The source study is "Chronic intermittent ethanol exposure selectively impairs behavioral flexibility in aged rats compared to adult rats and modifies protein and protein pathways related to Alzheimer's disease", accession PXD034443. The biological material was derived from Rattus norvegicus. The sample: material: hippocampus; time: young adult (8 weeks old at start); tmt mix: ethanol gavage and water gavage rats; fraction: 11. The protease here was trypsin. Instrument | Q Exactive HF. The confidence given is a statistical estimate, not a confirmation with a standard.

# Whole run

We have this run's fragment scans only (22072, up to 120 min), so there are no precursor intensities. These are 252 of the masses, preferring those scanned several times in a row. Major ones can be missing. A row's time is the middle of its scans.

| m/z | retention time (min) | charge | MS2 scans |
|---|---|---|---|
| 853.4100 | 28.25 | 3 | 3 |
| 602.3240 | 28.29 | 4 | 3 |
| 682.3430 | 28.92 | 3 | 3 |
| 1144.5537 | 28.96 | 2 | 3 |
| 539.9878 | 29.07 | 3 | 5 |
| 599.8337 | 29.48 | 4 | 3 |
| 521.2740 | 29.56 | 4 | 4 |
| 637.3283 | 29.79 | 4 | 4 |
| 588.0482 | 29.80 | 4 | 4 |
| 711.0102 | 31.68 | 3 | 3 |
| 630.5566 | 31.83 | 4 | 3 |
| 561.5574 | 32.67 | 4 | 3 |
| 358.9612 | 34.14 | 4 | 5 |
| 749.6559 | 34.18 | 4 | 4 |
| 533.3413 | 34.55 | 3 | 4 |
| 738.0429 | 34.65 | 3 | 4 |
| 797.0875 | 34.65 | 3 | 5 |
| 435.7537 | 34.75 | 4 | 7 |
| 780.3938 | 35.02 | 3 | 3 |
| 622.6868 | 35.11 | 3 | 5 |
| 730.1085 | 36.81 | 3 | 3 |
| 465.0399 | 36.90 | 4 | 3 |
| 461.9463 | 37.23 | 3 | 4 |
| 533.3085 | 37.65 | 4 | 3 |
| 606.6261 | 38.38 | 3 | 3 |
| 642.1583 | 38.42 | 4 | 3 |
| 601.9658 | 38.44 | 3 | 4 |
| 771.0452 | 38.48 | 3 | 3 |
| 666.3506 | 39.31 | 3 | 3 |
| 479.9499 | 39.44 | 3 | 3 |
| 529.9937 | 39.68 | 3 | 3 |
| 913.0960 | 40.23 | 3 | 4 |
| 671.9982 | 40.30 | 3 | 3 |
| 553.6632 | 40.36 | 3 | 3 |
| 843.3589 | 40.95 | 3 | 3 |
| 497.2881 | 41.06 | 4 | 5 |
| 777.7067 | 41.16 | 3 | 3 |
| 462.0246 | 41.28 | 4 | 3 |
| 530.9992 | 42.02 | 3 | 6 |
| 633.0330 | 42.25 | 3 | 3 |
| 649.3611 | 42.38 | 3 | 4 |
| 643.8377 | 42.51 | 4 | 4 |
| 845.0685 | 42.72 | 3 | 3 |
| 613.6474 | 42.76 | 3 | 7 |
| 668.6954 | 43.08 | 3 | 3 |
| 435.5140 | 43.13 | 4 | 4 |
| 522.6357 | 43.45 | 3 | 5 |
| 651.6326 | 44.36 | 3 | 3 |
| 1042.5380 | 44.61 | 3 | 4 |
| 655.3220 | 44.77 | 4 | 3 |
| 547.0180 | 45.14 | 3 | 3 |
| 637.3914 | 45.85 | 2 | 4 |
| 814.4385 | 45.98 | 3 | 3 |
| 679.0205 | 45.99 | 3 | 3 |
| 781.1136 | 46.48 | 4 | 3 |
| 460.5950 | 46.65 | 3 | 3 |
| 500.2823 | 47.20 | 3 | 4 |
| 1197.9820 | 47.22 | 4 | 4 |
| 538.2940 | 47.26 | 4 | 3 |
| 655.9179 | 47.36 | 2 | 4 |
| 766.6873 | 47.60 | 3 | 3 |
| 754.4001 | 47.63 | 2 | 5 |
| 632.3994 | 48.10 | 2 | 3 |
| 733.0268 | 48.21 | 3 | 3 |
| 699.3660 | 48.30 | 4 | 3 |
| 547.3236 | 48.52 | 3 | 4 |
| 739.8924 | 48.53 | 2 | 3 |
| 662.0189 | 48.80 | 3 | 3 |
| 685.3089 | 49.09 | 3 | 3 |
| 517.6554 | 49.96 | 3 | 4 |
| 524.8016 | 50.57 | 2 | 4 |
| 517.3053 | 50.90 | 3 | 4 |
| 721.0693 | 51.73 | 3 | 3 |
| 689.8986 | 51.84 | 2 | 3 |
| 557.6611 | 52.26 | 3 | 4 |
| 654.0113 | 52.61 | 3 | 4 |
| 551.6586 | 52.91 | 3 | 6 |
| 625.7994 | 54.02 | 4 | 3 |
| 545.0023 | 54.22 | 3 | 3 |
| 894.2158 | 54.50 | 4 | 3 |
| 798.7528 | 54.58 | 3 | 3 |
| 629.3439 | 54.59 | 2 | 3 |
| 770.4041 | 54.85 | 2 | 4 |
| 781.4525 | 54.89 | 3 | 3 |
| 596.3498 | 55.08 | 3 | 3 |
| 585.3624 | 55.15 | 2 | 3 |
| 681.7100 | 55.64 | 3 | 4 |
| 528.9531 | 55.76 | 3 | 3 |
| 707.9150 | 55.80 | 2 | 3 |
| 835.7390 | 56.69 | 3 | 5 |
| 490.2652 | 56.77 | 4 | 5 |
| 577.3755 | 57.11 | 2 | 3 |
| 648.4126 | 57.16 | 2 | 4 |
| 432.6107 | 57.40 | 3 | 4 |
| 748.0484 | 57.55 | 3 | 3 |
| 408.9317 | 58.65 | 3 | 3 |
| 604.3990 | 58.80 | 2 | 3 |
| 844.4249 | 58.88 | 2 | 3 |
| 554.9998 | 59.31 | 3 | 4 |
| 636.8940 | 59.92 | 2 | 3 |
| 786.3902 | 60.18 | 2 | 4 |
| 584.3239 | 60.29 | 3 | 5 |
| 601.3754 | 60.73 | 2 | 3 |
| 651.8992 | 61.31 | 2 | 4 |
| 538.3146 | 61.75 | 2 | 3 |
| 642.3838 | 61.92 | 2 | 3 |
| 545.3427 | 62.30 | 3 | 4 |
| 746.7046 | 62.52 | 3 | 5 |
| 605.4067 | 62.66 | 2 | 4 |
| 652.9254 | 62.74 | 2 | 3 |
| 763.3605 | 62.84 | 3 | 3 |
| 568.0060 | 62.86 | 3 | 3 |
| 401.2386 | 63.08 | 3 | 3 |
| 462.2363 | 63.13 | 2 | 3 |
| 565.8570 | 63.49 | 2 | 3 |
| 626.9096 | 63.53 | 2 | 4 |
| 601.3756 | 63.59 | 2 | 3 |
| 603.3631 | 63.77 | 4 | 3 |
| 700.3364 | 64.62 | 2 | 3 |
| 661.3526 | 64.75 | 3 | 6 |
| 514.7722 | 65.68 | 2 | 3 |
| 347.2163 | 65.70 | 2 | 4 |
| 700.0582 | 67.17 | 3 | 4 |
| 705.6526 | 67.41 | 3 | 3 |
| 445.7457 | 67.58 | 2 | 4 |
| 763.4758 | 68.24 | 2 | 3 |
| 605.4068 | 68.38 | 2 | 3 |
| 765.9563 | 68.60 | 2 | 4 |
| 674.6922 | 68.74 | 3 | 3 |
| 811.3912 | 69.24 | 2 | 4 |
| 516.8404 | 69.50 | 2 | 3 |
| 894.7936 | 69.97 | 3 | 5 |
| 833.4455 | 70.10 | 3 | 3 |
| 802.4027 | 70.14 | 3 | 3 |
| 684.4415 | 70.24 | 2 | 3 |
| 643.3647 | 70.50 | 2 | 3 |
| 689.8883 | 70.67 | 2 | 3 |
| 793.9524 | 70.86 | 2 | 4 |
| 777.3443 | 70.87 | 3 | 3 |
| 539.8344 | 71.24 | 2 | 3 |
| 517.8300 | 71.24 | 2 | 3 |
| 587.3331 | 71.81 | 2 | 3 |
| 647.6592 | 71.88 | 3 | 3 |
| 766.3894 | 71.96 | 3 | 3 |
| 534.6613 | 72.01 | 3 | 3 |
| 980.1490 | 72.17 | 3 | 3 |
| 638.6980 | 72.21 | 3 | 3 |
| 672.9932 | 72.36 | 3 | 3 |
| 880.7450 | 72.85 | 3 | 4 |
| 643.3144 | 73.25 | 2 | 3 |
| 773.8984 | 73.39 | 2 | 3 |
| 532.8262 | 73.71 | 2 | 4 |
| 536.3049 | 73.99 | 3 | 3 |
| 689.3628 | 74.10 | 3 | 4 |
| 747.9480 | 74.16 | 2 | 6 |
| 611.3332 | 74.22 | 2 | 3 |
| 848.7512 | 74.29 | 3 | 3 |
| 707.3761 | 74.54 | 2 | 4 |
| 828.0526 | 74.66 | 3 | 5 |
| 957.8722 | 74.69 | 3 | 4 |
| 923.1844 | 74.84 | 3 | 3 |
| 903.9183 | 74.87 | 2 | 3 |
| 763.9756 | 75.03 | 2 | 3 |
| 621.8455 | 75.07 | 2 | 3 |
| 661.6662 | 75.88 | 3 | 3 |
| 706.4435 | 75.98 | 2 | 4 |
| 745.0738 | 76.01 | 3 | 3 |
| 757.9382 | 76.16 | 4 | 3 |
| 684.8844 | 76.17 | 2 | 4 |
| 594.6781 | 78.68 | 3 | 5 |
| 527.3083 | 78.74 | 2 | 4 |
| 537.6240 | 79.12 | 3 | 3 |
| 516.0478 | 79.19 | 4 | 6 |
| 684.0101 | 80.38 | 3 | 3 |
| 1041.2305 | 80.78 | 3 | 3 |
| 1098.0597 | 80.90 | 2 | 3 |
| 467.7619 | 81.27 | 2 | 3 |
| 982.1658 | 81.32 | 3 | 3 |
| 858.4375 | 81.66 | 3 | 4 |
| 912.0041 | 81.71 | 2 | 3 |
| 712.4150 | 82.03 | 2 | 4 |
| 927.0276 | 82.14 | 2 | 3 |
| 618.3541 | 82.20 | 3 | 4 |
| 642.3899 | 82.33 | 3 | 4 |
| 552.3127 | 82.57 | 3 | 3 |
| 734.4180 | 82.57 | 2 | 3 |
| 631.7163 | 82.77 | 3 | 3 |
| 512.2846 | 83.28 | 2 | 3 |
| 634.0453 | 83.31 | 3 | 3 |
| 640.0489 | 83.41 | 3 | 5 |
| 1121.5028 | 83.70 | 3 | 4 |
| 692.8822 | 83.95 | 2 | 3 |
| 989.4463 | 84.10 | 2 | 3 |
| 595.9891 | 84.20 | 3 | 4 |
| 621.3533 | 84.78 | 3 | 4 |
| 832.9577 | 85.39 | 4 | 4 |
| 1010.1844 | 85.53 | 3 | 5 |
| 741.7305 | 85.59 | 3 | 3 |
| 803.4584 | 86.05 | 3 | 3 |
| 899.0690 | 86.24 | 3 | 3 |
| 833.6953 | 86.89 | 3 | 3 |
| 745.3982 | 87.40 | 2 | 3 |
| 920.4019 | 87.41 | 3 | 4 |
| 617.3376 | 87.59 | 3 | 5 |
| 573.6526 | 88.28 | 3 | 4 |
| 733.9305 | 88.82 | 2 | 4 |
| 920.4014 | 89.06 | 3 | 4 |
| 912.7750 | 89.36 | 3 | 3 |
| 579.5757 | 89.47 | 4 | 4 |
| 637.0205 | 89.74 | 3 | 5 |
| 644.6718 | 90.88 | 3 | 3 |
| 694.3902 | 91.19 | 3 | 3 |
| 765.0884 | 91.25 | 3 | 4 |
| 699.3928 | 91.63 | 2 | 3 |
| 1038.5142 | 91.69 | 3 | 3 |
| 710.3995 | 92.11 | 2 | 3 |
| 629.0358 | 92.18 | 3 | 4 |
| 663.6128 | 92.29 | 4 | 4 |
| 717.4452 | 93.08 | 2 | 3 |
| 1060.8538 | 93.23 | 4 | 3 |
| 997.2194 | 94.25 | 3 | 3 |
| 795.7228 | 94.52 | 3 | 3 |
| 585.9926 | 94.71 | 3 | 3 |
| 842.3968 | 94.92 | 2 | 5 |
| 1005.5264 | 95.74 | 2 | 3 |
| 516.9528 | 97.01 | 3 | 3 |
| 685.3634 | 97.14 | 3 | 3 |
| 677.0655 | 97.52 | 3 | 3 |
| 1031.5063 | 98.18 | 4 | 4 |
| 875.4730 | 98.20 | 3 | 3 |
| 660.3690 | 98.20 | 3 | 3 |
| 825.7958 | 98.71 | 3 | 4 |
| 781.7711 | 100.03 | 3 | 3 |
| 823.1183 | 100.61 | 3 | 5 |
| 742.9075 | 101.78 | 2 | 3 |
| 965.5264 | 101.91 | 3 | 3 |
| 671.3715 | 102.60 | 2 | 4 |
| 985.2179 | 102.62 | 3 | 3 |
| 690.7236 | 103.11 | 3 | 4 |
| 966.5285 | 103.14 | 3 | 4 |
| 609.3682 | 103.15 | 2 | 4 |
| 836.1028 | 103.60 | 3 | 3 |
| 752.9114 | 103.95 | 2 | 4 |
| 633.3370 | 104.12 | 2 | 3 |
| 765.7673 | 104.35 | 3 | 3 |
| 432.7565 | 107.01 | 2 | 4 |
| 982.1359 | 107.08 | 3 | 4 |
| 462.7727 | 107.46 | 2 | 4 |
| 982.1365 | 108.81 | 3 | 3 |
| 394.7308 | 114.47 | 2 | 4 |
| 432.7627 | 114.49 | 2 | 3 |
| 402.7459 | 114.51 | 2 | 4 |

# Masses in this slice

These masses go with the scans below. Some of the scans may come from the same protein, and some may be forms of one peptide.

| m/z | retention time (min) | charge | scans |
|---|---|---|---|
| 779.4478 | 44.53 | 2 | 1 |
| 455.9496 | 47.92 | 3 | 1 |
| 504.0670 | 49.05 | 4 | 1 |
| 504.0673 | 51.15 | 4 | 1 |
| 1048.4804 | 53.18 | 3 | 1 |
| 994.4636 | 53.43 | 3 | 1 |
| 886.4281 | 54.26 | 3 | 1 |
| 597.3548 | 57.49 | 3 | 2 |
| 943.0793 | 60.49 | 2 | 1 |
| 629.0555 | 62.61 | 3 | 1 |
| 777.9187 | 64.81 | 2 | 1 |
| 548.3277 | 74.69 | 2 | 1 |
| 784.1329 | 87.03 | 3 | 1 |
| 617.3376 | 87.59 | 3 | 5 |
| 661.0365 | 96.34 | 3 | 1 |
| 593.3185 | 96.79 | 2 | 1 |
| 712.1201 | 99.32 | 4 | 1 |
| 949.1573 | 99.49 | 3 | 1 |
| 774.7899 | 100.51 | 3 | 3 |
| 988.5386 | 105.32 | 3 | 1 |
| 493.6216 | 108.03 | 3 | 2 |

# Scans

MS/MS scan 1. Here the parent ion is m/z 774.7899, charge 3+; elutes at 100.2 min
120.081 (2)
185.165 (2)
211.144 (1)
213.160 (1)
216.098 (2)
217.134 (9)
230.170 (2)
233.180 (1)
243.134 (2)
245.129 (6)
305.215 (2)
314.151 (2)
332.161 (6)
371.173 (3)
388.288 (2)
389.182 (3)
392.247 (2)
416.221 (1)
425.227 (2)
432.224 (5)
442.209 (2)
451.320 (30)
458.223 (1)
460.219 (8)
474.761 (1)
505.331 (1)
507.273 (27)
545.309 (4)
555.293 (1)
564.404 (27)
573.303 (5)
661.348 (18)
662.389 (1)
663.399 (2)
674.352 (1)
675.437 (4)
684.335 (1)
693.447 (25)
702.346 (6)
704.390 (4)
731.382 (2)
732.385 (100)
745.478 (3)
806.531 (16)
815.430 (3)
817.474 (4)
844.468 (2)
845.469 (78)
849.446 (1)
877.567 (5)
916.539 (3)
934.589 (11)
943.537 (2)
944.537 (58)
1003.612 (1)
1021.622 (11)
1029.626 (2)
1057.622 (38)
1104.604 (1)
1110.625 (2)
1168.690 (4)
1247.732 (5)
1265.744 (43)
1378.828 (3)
Rank 1: [TMTpro]-SDPGALVIPFSGALELK[TMTpro]
Posterior probability: 99%
Other possibilities: none close
From: Obg-like ATPase 1 (Ola1, A0JPJ7)
Peak assignments: 732.385 = b5, 845.469 = b6, 944.537 = b7, 1265.744 = y9, 1057.622 = b8, 451.320 = y1, 507.273 = b2, 564.404 = y2, 693.447 = y3, 661.348 = b4, 806.531 = y4, 1021.622 = y7, 934.589 = y6, 217.134 = int(PF-CO), 460.219 = int(PFSGA), 245.129 = int(PF), 332.161 = int(PFS), 877.567 = y5, 573.303 = int(PFSGAL), 1247.732 = y9-H2O, 817.474 = a6, 1168.690 = y8, 704.390 = a5, 675.437 = y3-H2O, 916.539 = a7, 1378.828 = y10, 389.182 = int(PFSG), 120.081 = imm. F, 305.215 = tag ion, 1029.626 = a8, 392.247 = b1, 243.134 = int(LE), 185.165 = int(LV-CO), 314.151 = int(PFS-H2O), 216.098 = int(SGA), 1003.612 = y7-H2O, 213.160 = int(LV), 211.144 = int(IP)

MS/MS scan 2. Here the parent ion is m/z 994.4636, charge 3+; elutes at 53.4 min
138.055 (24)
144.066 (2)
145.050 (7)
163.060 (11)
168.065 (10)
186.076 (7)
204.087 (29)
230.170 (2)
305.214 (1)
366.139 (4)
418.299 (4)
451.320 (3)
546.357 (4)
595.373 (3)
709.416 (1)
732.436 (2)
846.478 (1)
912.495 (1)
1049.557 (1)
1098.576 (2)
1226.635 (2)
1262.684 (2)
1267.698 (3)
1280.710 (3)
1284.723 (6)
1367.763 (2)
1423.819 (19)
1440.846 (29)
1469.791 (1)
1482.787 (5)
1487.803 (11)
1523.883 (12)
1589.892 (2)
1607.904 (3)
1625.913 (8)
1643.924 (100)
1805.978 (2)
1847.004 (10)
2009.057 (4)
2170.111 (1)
Rank 1: [TMTpro]-LQWN[Glycan:HexNAc2Hex7]GSK[TMTpro]
Posterior probability: 90%
Other possibilities: none close
From: Sodium channel regulatory subunit beta-3 (Scn3b, Q9JK00)
Peak assignments: 1643.924 = Y1, 204.087 = oxonium HexNAc, 1440.846 = Y0, 138.055 = oxonium HexNAc fragment, 1847.004 = Y2, 168.065 = oxonium HexNAc-2H2O, 186.076 = oxonium HexNAc-H2O, 2009.057 = Y3, 546.357 = b2, 418.299 = b1, 366.139 = oxonium HexHexNAc, 595.373 = y3, 451.320 = y1, 732.436 = b3, 144.066 = oxonium HexNAc fragment, 846.478 = b4, 709.416 = y4, 305.214 = tag ion

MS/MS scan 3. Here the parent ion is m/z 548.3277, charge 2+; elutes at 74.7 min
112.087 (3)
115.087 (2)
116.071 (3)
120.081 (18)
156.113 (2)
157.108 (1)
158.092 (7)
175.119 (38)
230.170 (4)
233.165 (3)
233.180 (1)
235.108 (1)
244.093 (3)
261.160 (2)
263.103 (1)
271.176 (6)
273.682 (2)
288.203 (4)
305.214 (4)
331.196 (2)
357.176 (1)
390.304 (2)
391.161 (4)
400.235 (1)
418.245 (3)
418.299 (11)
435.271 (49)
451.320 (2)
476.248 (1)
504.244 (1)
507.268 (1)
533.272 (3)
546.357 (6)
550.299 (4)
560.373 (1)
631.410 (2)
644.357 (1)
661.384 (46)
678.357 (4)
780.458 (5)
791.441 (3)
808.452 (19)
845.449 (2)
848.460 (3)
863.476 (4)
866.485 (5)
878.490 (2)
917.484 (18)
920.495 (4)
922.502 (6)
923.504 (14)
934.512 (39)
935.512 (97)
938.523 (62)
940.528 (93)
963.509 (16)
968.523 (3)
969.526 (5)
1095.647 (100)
Rank 1: [TMTpro]-AVADFLR
Posterior probability: 50%
Other possibilities: none close
From: Carboxypeptidase B2 (Cpb2, Q9EQV9), if the peptide is right
Peak assignments: 1095.647 = p, 435.271 = y3, 661.384 = b4, 175.119 = y1, 808.452 = b5, 120.081 = imm. F, 158.092 = y1-NH3, 271.176 = y2-NH3, 546.357 = b3, 780.458 = a5, 550.299 = y4, 288.203 = y2, 305.214 = tag ion, 533.272 = y4-NH3, 418.245 = y3-NH3, 112.087 = imm. R-NH3, 157.108 = y1-H2O

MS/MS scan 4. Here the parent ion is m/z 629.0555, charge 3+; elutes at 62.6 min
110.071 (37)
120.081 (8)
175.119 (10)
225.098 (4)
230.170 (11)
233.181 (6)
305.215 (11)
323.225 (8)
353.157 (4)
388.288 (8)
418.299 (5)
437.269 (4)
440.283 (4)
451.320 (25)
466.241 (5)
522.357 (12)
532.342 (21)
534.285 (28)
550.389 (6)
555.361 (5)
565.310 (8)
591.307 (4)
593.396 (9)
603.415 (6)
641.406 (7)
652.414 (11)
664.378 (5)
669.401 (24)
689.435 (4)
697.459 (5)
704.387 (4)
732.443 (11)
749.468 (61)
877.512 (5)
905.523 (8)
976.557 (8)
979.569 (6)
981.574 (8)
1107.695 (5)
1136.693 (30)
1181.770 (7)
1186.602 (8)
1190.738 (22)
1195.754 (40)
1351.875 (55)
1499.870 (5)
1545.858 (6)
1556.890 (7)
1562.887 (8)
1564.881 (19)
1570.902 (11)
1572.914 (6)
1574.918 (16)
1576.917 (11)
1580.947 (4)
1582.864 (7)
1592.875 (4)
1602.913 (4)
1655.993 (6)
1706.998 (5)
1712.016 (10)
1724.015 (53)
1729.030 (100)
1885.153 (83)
Rank 1: [TMTpro]-GGDGLK[TMTpro]PPPIIGR
Posterior probability: 99%
Other possibilities: none close
From: Obg-like ATPase 1 (Ola1, A0JPJ7)
Peak assignments: 1885.153 = p, 749.468 = y7, 1351.875 = y10, 1136.693 = b6, 534.285 = b3, 732.443 = y7-NH3, 305.215 = tag ion, 652.414 = y6, 175.119 = y1, 1181.770 = y8, 603.415 = int(GLK[TMTpro]), 555.361 = y5, 704.387 = b5, 591.307 = b4

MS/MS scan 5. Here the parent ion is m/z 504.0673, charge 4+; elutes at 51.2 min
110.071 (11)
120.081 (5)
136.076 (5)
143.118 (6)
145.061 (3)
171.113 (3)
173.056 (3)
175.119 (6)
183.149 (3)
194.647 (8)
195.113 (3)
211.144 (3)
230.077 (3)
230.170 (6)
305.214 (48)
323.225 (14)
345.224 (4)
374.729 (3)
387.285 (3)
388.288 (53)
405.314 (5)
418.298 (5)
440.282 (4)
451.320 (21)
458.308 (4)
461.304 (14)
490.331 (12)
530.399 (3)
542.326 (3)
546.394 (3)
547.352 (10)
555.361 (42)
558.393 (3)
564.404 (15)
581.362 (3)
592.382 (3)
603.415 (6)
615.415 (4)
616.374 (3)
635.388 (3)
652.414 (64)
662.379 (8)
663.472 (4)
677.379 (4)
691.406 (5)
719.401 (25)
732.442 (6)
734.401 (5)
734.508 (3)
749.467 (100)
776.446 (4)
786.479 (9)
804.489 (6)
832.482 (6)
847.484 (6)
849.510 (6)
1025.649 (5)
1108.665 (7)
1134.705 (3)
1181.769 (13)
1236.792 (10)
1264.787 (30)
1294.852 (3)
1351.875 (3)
Against scan 4, the neutral mass is about 128.10 Da heavier. Shared peaks include scan 4's y1, y5, y6, y7, y8 and y10. Shifted by that mass: scan 4's b3 to 662.379 (b4 here), b4 to 719.401 (b5 here), b5 to 832.482 (b6 here), b6 to 1264.787 (b7 here).
Rank 1: K[TMTpro]GGDGLK[TMTpro]PPPIIGR
Posterior probability: 90%
Other possibilities: [TMTpro]-KGGDGLK[TMTpro]PPPIIGR (confidence 5%)
The site of the modification is ambiguous.
From: Obg-like ATPase 1 (Ola1, A0JPJ7)
Peak assignments (best match): 749.467 = y7, 652.414 = y6, 305.214 = tag ion, 555.361 = y5, 1264.787 = b7, 719.401 = b5, 1181.769 = y8, 490.331 = b2, 547.352 = b3, 1236.792 = a7, 662.379 = b4, 804.489 = a6, 603.415 = int(GLK[TMTpro]), 832.482 = b6, 732.442 = y7-NH3, 143.118 = int(GL-CO), 175.119 = y1, 405.314 = a1, 691.406 = a5, 458.308 = y4, 345.224 = y3, 635.388 = y6-NH3, 145.061 = int(GD-CO), 183.149 = int(PI-CO), 1351.875 = y10, 173.056 = int(GD), 171.113 = int(GL), 195.113 = int(PP), 1294.852 = y9, 546.394 = int(LK[TMTpro]), 230.077 = int(GGD), 211.144 = int(PI)

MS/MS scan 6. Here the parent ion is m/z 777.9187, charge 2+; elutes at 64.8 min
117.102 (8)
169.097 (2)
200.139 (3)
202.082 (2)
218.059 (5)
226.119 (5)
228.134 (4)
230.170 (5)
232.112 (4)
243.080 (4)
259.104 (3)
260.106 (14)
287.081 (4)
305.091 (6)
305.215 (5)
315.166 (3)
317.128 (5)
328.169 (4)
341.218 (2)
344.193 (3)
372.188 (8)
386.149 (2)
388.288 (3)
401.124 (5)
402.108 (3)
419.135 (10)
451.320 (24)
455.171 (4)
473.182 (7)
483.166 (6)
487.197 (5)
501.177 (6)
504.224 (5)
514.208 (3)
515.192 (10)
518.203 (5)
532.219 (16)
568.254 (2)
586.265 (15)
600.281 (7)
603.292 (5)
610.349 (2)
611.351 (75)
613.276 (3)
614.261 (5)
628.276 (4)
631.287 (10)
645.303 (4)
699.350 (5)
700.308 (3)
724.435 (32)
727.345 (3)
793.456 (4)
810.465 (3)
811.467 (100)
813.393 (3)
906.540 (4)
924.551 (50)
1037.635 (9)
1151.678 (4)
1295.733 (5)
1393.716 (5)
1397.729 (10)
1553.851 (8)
Rank 1: VC[Carbamidomethyl]GSNLLSIC[Carbamidomethyl]K[TMTpro]
Posterior probability: 99%
Other possibilities: none close
From: Myelin proteolipid protein (Plp1, P60203)
Peak assignments: 811.467 = y4, 611.351 = y2, 924.551 = y5, 724.435 = y3, 451.320 = y1, 260.106 = b2, 419.135 = int(C[Carbamidomethyl]GSN), 631.287 = b6, 1037.635 = y6, 372.188 = int(GSNL), 501.177 = b5-NH3, 305.091 = int(C[Carbamidomethyl]GS), 518.203 = b5, 305.215 = tag ion, 614.261 = b6-NH3, 1295.733 = y9, 603.292 = a6, 317.128 = b3, 218.059 = int(C[Carbamidomethyl]G), 232.112 = a2, 1151.678 = y7, 906.540 = y5-H2O, 287.081 = int(C[Carbamidomethyl]GS-H2O), 228.134 = int(NL), 793.456 = y4-H2O, 259.104 = int(GSN), 315.166 = int(SNL), 613.276 = b6-H2O, 813.393 = b8-H2O, 727.345 = b7-NH3, 200.139 = int(NL-CO), 341.218 = int(NLL), 386.149 = b4-H2O, 202.082 = int(SN)

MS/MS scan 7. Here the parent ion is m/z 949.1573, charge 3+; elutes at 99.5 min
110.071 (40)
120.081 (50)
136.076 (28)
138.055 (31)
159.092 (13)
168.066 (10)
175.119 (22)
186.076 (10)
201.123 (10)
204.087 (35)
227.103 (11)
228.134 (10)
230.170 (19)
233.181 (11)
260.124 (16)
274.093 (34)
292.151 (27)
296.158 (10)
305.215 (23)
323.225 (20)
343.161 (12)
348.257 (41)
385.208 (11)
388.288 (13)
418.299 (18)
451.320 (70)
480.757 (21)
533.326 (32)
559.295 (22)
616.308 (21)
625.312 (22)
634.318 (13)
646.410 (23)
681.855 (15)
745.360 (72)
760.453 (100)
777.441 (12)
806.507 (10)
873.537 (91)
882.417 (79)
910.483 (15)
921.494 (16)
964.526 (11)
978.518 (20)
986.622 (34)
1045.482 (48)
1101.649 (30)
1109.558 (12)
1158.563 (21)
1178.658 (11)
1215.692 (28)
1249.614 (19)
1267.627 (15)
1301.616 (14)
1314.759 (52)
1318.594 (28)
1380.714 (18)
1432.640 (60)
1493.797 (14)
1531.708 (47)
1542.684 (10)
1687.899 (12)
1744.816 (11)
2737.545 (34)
Rank 1: [TMTpro]-LDINLLDNVVNC[Carbamidomethyl]LYHGEGAQQR
Posterior probability: 99%
Other possibilities: none close
From: Exportin-1 (Xpo1, Q80U96)
Peak assignments: 760.453 = b4, 873.537 = b5, 882.417 = y8, 745.360 = y7, 1432.640 = y12, 1314.759 = b9, 1045.482 = y9, 1531.708 = y13, 110.071 = imm. H, 986.622 = b6, 533.326 = b2, 1101.649 = b7, 1318.594 = y11, 136.076 = imm. Y, 1215.692 = b8, 646.410 = b3, 305.215 = tag ion, 175.119 = y1, 559.295 = y5, 1158.563 = y10, 418.299 = b1, 343.161 = int(DIN), 1687.899 = b12, 1744.816 = y15, 228.134 = int(IN)

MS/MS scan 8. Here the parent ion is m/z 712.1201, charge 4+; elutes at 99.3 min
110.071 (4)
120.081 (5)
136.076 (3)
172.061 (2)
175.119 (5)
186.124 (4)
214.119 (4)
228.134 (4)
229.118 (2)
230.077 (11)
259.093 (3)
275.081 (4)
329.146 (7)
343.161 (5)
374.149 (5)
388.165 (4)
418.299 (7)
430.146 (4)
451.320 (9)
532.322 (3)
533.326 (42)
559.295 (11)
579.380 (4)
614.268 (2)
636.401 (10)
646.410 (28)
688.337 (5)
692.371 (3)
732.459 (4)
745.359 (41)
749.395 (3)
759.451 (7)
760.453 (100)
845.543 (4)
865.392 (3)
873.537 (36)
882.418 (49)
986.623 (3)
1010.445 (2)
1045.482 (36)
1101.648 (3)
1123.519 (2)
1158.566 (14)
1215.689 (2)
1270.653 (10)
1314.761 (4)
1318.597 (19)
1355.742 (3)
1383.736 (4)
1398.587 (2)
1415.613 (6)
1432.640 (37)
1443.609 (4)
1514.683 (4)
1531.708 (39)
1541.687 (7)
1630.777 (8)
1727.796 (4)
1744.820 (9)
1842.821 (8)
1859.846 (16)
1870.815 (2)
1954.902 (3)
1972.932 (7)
The same neutral mass as scan 7, at another charge and at about the same time. Recurring here: scan 7's y7, y8, y9, y10, y11, y12, y13 and y15.
Rank 1: [TMTpro]-LDINLLDNVVNC[Carbamidomethyl]LYHGEGAQQR
Posterior probability: 99%
Other possibilities: none close
From: Exportin-1 (Xpo1, Q80U96)
Peak assignments: 760.453 = b4, 882.418 = y8, 533.326 = b2, 745.359 = y7, 1531.708 = y13, 1432.640 = y12, 1045.482 = y9, 873.537 = b5, 646.410 = b3, 1318.597 = y11, 1859.846 = y16, 1158.566 = y10, 230.077 = int(DN), 559.295 = y5, 1744.820 = y15, 1842.821 = y16-NH3, 1630.777 = y14, 1972.932 = y17, 418.299 = b1, 329.146 = int(DNV), 1415.613 = y12-NH3, 374.149 = int(VNC[Carbamidomethyl]), 688.337 = y6, 343.161 = int(DIN), 175.119 = y1, 186.124 = int(NV-CO), 732.459 = a4, 110.071 = imm. H, 845.543 = a5, 275.081 = int(NC[Carbamidomethyl]), 1514.683 = y13-NH3, 214.119 = int(NV), 1314.761 = b9, 228.134 = int(IN), 388.165 = int(NC[Carbamidomethyl]L), 1727.796 = y15-NH3, 986.623 = b6, 865.392 = y8-NH3, 1101.648 = b7, 136.076 = imm. Y, 1215.689 = b8, 229.118 = int(DI)

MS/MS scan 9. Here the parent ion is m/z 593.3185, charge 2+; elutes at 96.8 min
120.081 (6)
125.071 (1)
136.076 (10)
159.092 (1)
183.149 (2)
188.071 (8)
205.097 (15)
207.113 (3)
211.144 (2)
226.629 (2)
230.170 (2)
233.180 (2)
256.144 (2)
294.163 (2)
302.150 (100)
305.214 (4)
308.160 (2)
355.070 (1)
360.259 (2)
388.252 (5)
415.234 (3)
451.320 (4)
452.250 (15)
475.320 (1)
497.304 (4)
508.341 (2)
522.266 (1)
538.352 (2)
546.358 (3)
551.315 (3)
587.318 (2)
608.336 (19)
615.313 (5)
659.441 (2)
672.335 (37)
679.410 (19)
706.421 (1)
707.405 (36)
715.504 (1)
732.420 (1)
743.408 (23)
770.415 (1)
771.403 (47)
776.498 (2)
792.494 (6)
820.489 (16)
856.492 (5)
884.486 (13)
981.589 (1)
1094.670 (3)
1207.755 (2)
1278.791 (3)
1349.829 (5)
Rank 1: [TMTpro]-M[Oxidation]YGVLPW
Posterior probability: 99%
Other possibilities: none close
From: Myelin proteolipid protein (Plp1, P60203)
Peak assignments: 302.150 = y2, 771.403 = b4, 672.335 = b3, 707.405 = b4-CH4SO, 743.408 = a4, 608.336 = b3-CH4SO, 820.489 = b5-CH4SO, 205.097 = y1, 452.250 = b1, 884.486 = b5, 136.076 = imm. Y, 615.313 = b2, 856.492 = a5, 305.214 = tag ion, 551.315 = b2-CH4SO, 415.234 = y3, 183.149 = int(LP-CO), 587.318 = a2, 211.144 = int(LP), 159.092 = imm. W

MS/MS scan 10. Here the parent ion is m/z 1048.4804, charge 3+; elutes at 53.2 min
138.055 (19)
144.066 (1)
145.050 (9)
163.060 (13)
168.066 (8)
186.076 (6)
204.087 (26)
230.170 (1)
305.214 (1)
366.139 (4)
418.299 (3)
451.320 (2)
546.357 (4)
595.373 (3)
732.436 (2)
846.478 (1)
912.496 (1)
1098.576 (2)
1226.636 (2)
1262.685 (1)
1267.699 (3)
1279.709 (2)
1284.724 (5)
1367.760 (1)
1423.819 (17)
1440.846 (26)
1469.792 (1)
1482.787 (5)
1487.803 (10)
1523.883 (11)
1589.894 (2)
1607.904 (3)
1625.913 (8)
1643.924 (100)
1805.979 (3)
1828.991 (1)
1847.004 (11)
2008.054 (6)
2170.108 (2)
Rank 1: [TMTpro]-LQWN[Glycan:HexNAc2Hex8]GSK[TMTpro]
Posterior probability: 90%
Other possibilities: none close
From: Sodium channel regulatory subunit beta-3 (Scn3b, Q9JK00)
Peak assignments: 1643.924 = Y1, 1440.846 = Y0, 204.087 = oxonium HexNAc, 138.055 = oxonium HexNAc fragment, 1847.004 = Y2, 168.066 = oxonium HexNAc-2H2O, 186.076 = oxonium HexNAc-H2O, 546.357 = b2, 366.139 = oxonium HexHexNAc, 418.299 = b1, 595.373 = y3, 451.320 = y1, 732.436 = b3, 144.066 = oxonium HexNAc fragment, 846.478 = b4, 305.214 = tag ion

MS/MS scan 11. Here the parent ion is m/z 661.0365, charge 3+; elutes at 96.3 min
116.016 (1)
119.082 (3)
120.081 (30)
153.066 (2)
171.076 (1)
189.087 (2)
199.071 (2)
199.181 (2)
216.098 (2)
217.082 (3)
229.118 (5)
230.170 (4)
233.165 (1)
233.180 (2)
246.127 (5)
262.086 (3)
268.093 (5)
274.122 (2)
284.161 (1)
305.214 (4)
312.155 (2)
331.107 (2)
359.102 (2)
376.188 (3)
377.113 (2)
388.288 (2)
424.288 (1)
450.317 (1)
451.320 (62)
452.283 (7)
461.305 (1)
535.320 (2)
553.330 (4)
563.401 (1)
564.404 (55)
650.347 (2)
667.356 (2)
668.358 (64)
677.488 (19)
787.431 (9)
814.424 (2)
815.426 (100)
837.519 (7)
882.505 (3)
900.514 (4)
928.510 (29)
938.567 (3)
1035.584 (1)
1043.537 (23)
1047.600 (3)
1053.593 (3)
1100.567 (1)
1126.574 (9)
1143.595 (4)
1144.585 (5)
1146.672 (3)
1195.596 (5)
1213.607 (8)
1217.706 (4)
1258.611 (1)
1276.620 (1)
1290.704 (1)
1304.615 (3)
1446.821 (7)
Rank 1: [TMTpro]-FTDFIDTC[Carbamidomethyl]LIK[TMTpro]
Posterior probability: 99%
Other possibilities: none close
From: Misshapen-like kinase 1 (Mink1, F1LP90)
Peak assignments: 815.426 = b4, 668.358 = b3, 451.320 = y1, 564.404 = y2, 120.081 = imm. F, 928.510 = b5, 1043.537 = b6, 677.488 = y3, 787.431 = a4, 1126.574 = b7-H2O, 452.283 = b1, 837.519 = y4, 1144.585 = b7, 246.127 = int(C[Carbamidomethyl]L-CO), 229.118 = int(ID), 553.330 = b2, 305.214 = tag ion, 900.514 = a5, 262.086 = int(TC[Carbamidomethyl]), 217.082 = int(TD), 1053.593 = y6, 376.188 = int(DFI), 1304.615 = b8, 938.567 = y5, 359.102 = int(DTC[Carbamidomethyl]-H2O), 650.347 = b3-H2O, 199.071 = int(TD-H2O), 274.122 = int(C[Carbamidomethyl]L), 189.087 = int(TD-CO), 535.320 = b2-H2O, 377.113 = int(DTC[Carbamidomethyl]), 1276.620 = a8, 424.288 = a1, 1035.584 = y6-H2O

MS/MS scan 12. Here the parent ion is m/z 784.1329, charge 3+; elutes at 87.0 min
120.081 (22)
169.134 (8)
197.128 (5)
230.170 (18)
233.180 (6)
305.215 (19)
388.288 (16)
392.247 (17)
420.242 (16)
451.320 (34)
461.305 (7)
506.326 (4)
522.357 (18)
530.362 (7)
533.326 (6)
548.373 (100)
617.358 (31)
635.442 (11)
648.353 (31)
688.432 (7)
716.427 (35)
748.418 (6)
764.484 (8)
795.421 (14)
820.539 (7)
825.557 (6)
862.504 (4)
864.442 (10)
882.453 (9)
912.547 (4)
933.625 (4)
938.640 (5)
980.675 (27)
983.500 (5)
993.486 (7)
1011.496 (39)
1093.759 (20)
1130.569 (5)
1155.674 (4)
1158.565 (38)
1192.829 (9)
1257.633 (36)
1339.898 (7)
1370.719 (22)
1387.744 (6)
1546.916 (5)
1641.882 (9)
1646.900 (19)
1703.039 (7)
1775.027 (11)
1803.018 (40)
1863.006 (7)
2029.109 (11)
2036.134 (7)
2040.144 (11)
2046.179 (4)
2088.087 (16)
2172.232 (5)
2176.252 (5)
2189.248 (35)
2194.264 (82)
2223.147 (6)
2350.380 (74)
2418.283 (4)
Rank 1: [TMTpro]-DLDFSEFVIK[TMTpro]PK[TMTpro]
Posterior probability: 99%
Other possibilities: none close
From: ubiquitinyl hydrolase 1 (Usp11, A0A8L2QN44)
Peak assignments: 548.373 = y2, 2350.380 = p, 1803.018 = b10, 1011.496 = b6, 1158.565 = b7, 1257.633 = b8, 451.320 = y1, 648.353 = b3, 980.675 = y3, 120.081 = imm. F, 1370.719 = b9, 1093.759 = y4, 305.215 = tag ion, 392.247 = a1, 420.242 = b1, 795.421 = b4, 1775.027 = a10, 864.442 = b5-H2O, 1192.829 = y5, 882.453 = b5, 530.362 = y2-H2O, 993.486 = b6-H2O, 1339.898 = y6, 1703.039 = y9, 533.326 = b2, 1130.569 = a7, 983.500 = a6

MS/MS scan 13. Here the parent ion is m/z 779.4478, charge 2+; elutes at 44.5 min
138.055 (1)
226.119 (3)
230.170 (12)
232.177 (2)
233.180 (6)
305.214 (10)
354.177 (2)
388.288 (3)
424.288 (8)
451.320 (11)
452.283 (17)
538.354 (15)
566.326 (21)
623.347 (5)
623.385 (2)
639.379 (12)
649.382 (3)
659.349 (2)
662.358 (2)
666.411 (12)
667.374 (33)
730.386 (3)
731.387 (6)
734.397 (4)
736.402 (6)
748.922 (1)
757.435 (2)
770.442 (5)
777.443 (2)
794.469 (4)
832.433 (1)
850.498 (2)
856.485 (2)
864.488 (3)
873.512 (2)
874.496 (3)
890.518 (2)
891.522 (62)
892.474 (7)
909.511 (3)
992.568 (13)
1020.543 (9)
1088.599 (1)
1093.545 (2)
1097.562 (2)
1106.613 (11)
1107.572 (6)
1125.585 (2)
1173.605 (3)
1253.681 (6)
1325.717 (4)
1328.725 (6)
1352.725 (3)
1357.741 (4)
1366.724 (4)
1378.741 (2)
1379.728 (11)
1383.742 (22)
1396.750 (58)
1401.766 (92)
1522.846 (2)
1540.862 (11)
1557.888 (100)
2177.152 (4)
Rank 1: [TMTpro]-FNTPQQSK[TMTpro]
Posterior probability: 99%
Other possibilities: none close
From: Obg-like ATPase 1 (Ola1, A0JPJ7)
Peak assignments: 1557.888 = p, 891.522 = y5, 667.374 = b3, 566.326 = b2, 452.283 = b1, 538.354 = y2, 992.568 = y6, 639.379 = a3, 666.411 = y3, 1106.613 = y7, 451.320 = y1, 305.214 = tag ion, 1020.543 = b6, 424.288 = a1, 1107.572 = b7, 770.442 = p-H2O^2+, 794.469 = y4, 874.496 = y5-NH3, 649.382 = y3-NH3, 354.177 = int(PQQ), 777.443 = y4-NH3, 873.512 = y5-H2O, 1088.599 = y7-H2O

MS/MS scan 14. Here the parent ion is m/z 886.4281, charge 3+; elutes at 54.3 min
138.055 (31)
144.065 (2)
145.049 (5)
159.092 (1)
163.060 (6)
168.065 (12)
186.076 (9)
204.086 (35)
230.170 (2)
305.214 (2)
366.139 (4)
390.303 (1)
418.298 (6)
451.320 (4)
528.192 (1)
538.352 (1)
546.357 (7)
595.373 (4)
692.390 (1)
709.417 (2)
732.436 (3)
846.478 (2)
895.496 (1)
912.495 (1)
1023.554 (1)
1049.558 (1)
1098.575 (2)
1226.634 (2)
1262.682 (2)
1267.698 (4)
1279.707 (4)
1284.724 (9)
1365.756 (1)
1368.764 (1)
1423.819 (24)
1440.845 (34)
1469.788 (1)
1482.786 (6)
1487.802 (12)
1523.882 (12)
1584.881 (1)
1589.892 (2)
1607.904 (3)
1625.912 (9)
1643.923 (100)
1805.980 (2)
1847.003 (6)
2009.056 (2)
Rank 1: [TMTpro]-LQWNGSK[TMTpro] plus an N-glycan near 1216 Da; its composition is open
Posterior probability: 90%
Other possibilities: none close
From: Sodium channel regulatory subunit beta-3 (Scn3b, Q9JK00)
Peak assignments: 1643.923 = Y1, 204.086 = oxonium HexNAc, 1440.845 = Y0, 138.055 = oxonium HexNAc fragment, 168.065 = oxonium HexNAc-2H2O, 186.076 = oxonium HexNAc-H2O, 546.357 = b2, 1847.003 = Y2, 418.298 = b1, 595.373 = y3, 451.320 = y1, 366.139 = oxonium HexHexNAc, 732.436 = b3, 144.065 = oxonium HexNAc fragment, 846.478 = b4, 305.214 = tag ion, 709.417 = y4, 2009.056 = Y3, 538.352 = y2, 159.092 = imm. W, 895.496 = y5, 390.303 = a1, 528.192 = oxonium Hex2HexNAc, 1023.554 = y6, 692.390 = y4-NH3

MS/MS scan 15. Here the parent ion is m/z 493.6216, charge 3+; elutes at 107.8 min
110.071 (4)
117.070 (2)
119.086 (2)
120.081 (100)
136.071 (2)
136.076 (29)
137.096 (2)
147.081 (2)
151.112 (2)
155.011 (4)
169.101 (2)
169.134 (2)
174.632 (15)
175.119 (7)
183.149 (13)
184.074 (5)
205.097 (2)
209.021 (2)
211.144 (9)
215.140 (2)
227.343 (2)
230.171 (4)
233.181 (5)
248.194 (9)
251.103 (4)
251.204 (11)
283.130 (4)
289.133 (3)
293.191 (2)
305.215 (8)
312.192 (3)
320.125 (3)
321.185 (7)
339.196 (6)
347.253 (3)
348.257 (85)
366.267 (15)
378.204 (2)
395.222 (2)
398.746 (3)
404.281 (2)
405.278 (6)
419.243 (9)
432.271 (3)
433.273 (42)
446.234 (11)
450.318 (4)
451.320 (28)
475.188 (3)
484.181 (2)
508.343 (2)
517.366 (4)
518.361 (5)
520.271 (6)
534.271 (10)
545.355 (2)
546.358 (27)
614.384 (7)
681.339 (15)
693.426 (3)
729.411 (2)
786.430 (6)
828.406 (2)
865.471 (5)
Rank 1: [TMTpro]-QIFGDYK[TMTpro]
Posterior probability: 99%
Other possibilities: none close
From: Myelin proteolipid protein (Plp1, P60203)
Peak assignments: 120.081 = imm. F, 433.273 = b1, 136.076 = imm. Y, 451.320 = y1, 546.358 = b2, 305.215 = tag ion, 614.384 = y2, 405.278 = a1, 786.430 = y4, 518.361 = a2, 865.471 = b5, 320.125 = int(FGD), 693.426 = b3, 729.411 = y3, 205.097 = int(FG)

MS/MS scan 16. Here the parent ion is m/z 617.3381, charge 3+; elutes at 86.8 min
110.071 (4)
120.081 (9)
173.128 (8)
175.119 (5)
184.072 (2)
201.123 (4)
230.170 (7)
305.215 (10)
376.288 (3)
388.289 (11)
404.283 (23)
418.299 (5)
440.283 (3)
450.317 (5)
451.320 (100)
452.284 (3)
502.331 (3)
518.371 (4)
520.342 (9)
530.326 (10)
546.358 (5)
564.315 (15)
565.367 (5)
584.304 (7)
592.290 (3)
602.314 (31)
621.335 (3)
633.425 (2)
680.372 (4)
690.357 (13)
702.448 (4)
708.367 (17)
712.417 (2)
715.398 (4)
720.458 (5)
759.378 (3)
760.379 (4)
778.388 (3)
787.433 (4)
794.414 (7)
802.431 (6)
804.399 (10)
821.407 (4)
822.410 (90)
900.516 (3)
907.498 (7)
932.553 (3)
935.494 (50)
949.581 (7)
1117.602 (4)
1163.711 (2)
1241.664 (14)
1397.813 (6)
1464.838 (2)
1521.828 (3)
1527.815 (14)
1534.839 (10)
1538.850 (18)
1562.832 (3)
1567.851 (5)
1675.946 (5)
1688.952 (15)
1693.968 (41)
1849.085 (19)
Rank 1: [TMTpro]-VC[Carbamidomethyl]GSNLLSIC[Trioxidation]K[TMTpro]
Posterior probability: 90%
Other possibilities: none close
From: Myelin proteolipid protein (Plp1, P60203)
Peak assignments: 451.320 = y1, 822.410 = b5, 935.494 = b6, 602.314 = y2, 404.283 = b1, 708.367 = b4, 564.315 = b2, 690.357 = b4-H2O, 305.215 = tag ion, 804.399 = b5-H2O, 173.128 = int(LS-CO), 794.414 = a5, 907.498 = a6, 584.304 = y2-H2O, 802.431 = y4, 1117.602 = b8-H2O, 680.372 = a4, 715.398 = y3, 201.123 = int(LS), 376.288 = a1, 621.335 = b3

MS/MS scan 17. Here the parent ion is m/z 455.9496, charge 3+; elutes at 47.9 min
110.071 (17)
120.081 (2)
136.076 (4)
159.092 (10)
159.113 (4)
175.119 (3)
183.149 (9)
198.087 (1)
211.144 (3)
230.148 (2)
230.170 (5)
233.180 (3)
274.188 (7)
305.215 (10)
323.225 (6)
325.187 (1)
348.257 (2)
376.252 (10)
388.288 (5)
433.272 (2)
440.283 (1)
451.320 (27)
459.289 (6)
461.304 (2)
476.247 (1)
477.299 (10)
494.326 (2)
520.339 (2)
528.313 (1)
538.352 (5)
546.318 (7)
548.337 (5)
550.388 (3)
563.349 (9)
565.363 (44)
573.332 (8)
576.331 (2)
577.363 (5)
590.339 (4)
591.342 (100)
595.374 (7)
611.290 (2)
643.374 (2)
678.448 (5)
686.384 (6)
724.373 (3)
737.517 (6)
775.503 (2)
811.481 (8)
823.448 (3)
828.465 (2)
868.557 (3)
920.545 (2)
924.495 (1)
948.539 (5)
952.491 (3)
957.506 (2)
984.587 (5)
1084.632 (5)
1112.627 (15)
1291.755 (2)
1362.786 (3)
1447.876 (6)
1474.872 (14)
Rank 1: [TMTpro]-ATNPLNK[TMTpro]
Posterior probability: 99%
Other possibilities: none close
From: Golgi associated, gamma adaptin ear containing, ARF binding protein 1 (Gga1, A0A8I6GLY6)
Peak assignments: 591.342 = b3, 565.363 = y2, 451.320 = y1, 376.252 = b1, 305.215 = tag ion, 477.299 = b2, 183.149 = int(PL-CO), 563.349 = a3, 573.332 = b3-H2O, 459.289 = b2-H2O, 678.448 = y3, 548.337 = y2-NH3, 211.144 = int(PL), 348.257 = a1, 775.503 = y4, 325.187 = int(NPL)

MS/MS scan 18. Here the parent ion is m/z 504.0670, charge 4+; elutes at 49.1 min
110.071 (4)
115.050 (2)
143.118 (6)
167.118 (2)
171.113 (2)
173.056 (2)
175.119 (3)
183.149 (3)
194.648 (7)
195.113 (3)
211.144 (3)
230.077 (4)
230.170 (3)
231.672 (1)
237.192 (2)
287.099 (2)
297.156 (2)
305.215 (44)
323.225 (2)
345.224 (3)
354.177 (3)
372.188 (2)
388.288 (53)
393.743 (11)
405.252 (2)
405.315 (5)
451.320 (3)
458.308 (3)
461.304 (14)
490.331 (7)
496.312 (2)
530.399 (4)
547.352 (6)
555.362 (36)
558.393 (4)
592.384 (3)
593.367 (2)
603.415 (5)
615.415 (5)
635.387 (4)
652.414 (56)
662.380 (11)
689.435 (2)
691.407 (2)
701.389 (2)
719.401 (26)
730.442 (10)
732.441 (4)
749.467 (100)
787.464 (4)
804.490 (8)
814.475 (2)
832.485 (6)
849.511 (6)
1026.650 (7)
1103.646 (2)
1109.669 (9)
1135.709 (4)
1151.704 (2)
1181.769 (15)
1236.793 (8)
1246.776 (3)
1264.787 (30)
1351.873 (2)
Same precursor as scan 5, but 2 min earlier. Recurring here: scan 5's y1, y3, y4, y5, y6, y7, y8 and y10.
Rank 1: K[TMTpro]GGDGLK[TMTpro]PPPIIGR
Posterior probability: 85%
Other possibilities: [TMTpro]-KGGDGLK[TMTpro]PPPIIGR (confidence 10%)
The site of the modification is ambiguous.
From: Obg-like ATPase 1 (Ola1, A0JPJ7)
Peak assignments (best match): 749.467 = y7, 652.414 = y6, 305.215 = tag ion, 555.362 = y5, 1264.787 = b7, 719.401 = b5, 1181.769 = y8, 662.380 = b4, 1236.793 = a7, 804.490 = a6, 490.331 = b2, 832.485 = b6, 547.352 = b3, 143.118 = int(GL-CO), 405.315 = a1, 603.415 = int(GLK[TMTpro]), 732.441 = y7-NH3, 635.387 = y6-NH3, 230.077 = int(GGD), 345.224 = y3, 175.119 = y1, 1246.776 = b7-H2O, 458.308 = y4, 211.144 = int(PI), 183.149 = int(PI-CO), 195.113 = int(PP), 173.056 = int(GD), 167.118 = int(PP-CO), 1351.873 = y10, 115.050 = int(GG), 701.389 = b5-H2O, 814.475 = b6-H2O, 691.407 = a5, 171.113 = int(GL), 405.252 = int(PPPI), 287.099 = int(GGDG)

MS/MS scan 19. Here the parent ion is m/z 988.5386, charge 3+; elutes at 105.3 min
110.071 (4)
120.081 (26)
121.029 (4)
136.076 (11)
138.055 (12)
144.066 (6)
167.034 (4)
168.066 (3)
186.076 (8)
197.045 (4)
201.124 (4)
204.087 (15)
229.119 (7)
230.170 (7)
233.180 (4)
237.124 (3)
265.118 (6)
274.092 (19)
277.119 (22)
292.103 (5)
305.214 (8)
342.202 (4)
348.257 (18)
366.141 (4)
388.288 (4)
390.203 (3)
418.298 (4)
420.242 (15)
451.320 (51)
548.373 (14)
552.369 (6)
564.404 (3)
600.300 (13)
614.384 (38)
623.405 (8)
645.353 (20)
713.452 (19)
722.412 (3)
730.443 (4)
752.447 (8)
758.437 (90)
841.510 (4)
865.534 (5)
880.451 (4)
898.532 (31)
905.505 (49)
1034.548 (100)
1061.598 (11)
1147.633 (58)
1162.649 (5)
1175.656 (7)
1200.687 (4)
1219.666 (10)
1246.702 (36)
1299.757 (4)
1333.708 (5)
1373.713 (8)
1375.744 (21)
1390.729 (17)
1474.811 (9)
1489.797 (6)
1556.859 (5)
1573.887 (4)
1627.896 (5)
Rank 1: [TMTpro]-DPAGIFELVEVVGNGTYGQVYK[TMTpro]
Posterior probability: 99%
Other possibilities: none close
From: Misshapen-like kinase 1 (Mink1, F1LP90)
Peak assignments: 1034.548 = b7, 758.437 = b5, 1147.633 = b8, 451.320 = y1, 905.505 = b6, 614.384 = y2, 1246.702 = b9, 898.532 = y5, 120.081 = imm. F, 277.119 = int(FE), 1375.744 = b10, 645.353 = b4, 713.452 = y3, 1390.729 = y10, 420.242 = b1, 1061.598 = y6, 136.076 = imm. Y, 1219.666 = y8, 1474.811 = b11, 1373.713 = y10-NH3, 305.214 = tag ion, 229.119 = int(VE), 265.118 = int(TY), 1489.797 = y11, 1333.708 = y9, 1162.649 = y7, 342.202 = int(ELV), 1573.887 = b12, 841.510 = y4, 730.443 = a5, 201.124 = int(VE-CO), 237.124 = int(TY-CO), 390.203 = int(IFE)

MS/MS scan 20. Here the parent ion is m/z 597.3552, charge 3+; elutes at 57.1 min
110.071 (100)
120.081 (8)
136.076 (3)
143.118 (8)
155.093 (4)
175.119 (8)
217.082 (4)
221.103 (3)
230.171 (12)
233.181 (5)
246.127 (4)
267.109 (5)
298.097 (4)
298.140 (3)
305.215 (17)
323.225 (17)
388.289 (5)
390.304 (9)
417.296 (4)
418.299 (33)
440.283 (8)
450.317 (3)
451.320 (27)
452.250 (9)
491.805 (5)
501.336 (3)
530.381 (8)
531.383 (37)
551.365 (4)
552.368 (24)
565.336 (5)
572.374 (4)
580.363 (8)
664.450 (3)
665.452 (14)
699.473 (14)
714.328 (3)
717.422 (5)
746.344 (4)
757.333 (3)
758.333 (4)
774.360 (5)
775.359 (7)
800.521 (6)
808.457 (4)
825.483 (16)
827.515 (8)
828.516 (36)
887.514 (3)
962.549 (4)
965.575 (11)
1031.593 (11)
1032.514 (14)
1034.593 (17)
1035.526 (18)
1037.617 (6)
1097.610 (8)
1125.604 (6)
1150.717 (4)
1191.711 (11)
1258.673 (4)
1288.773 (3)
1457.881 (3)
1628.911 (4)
Rank 1: [TMTpro]-LLPAEHC[Carbamidomethyl]ITK[TMTpro]
Posterior probability: 99%
Other possibilities: none close
From: Retinoic acid induced 17 (Predicted) (Zmiz1, A6KMH0)
Peak assignments: 110.071 = imm. H, 531.383 = b2, 828.516 = b5, 418.299 = b1, 451.320 = y1, 552.368 = y2, 305.215 = tag ion, 825.483 = y4, 699.473 = b4, 665.452 = y3, 965.575 = b6, 390.304 = a1, 1097.610 = a7, 1125.604 = b7, 800.521 = a5, 267.109 = int(EH), 298.097 = int(HC[Carbamidomethyl]), 962.549 = y5, 808.457 = y4-NH3, 298.140 = int(PAE)

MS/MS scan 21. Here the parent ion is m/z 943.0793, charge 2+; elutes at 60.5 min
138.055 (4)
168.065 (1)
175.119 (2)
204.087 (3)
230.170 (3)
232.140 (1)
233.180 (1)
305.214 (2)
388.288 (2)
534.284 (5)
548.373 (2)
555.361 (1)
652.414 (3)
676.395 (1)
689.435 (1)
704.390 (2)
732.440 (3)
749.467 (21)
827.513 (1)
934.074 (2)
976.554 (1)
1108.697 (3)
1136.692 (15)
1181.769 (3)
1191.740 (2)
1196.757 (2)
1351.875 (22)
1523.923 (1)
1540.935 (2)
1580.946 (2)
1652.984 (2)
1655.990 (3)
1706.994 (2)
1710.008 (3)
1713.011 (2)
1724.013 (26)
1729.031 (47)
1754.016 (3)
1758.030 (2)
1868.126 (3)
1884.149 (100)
Same neutral mass as scan 4, at another charge, but 2 min earlier. Recurring here: that scan's b5, b6, y1, y5, y6, y7, y8 and y10.
Rank 1: [TMTpro]-GGDGLK[TMTpro]PPPIIGR
Posterior probability: 99%
Other possibilities: none close
From: Obg-like ATPase 1 (Ola1, A0JPJ7)
Peak assignments: 1351.875 = y10, 749.467 = y7, 1136.692 = b6, 534.284 = b3, 732.440 = y7-NH3, 1181.769 = y8, 1108.697 = a6, 652.414 = y6, 934.074 = p-H2O^2+, 704.390 = b5, 175.119 = y1, 305.214 = tag ion, 1540.935 = b10, 1523.923 = y12, 232.140 = y2, 555.361 = y5, 827.513 = b11^2+, 676.395 = a5

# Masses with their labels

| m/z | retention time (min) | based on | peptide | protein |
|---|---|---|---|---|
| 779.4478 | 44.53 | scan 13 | [TMTpro]-FNTPQQSK[TMTpro] | Ola1 |
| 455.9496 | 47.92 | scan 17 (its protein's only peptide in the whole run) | [TMTpro]-ATNPLNK[TMTpro] | Gga1 (rests on one peptide) |
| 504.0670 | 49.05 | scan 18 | K[TMTpro]GGDGLK[TMTpro]PPPIIGR (site uncertain) | Ola1 |
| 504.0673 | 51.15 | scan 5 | K[TMTpro]GGDGLK[TMTpro]PPPIIGR (site uncertain) | Ola1 |
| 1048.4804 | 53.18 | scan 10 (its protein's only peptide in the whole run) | [TMTpro]-LQWN[Glycan:HexNAc2Hex8]GSK[TMTpro] | Scn3b (rests on one peptide) |
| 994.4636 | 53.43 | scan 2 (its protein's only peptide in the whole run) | [TMTpro]-LQWN[Glycan:HexNAc2Hex7]GSK[TMTpro] | Scn3b (rests on one peptide) |
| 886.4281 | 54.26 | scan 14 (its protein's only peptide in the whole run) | [TMTpro]-LQWNGSK[TMTpro] with an N-glycan of about 1216 Da, composition not settled | Scn3b (rests on one peptide) |
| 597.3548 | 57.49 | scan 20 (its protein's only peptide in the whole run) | [TMTpro]-LLPAEHC[Carbamidomethyl]ITK[TMTpro] | Zmiz1 (rests on one peptide) |
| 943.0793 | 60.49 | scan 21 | [TMTpro]-GGDGLK[TMTpro]PPPIIGR | Ola1 |
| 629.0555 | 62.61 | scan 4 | [TMTpro]-GGDGLK[TMTpro]PPPIIGR | Ola1 |
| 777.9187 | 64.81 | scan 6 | VC[Carbamidomethyl]GSNLLSIC[Carbamidomethyl]K[TMTpro] | Plp1 |
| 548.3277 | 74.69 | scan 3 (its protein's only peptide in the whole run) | [TMTpro]-AVADFLR (only a guess) | Cpb2, if the peptide is right (rests on one peptide) |
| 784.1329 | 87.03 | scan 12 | [TMTpro]-DLDFSEFVIK[TMTpro]PK[TMTpro] | Usp11 |
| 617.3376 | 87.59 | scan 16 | [TMTpro]-VC[Carbamidomethyl]GSNLLSIC[Trioxidation]K[TMTpro] | Plp1 |
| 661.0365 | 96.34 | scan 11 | [TMTpro]-FTDFIDTC[Carbamidomethyl]LIK[TMTpro] | Mink1 |
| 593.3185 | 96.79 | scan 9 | [TMTpro]-M[Oxidation]YGVLPW | Plp1 |
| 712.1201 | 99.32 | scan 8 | [TMTpro]-LDINLLDNVVNC[Carbamidomethyl]LYHGEGAQQR | Xpo1 |
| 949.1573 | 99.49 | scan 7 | [TMTpro]-LDINLLDNVVNC[Carbamidomethyl]LYHGEGAQQR | Xpo1 |
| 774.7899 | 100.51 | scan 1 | [TMTpro]-SDPGALVIPFSGALELK[TMTpro] | Ola1 |
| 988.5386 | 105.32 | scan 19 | [TMTpro]-DPAGIFELVEVVGNGTYGQVYK[TMTpro] | Mink1 |
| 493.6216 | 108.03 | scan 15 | [TMTpro]-QIFGDYK[TMTpro] | Plp1 |

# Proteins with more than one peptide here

- Scans 1, 4, 5, 13, 18 and 21: 4 peptides of Obg-like ATPase 1 (Ola1, A0JPJ7). These scans cover residues 5-18, 254-270 and 387-394 of its 396 residues.
- Scans 6, 9, 15 and 16: 3 peptides of Myelin proteolipid protein (Plp1, P60203). These scans cover residues 99-105, 206-212 and 219-229 of its 277 residues.
- Scans 11 and 19: 2 peptides of Misshapen-like kinase 1 (Mink1, F1LP90). These scans cover residues 20-41 and 262-272 of its 1336 residues.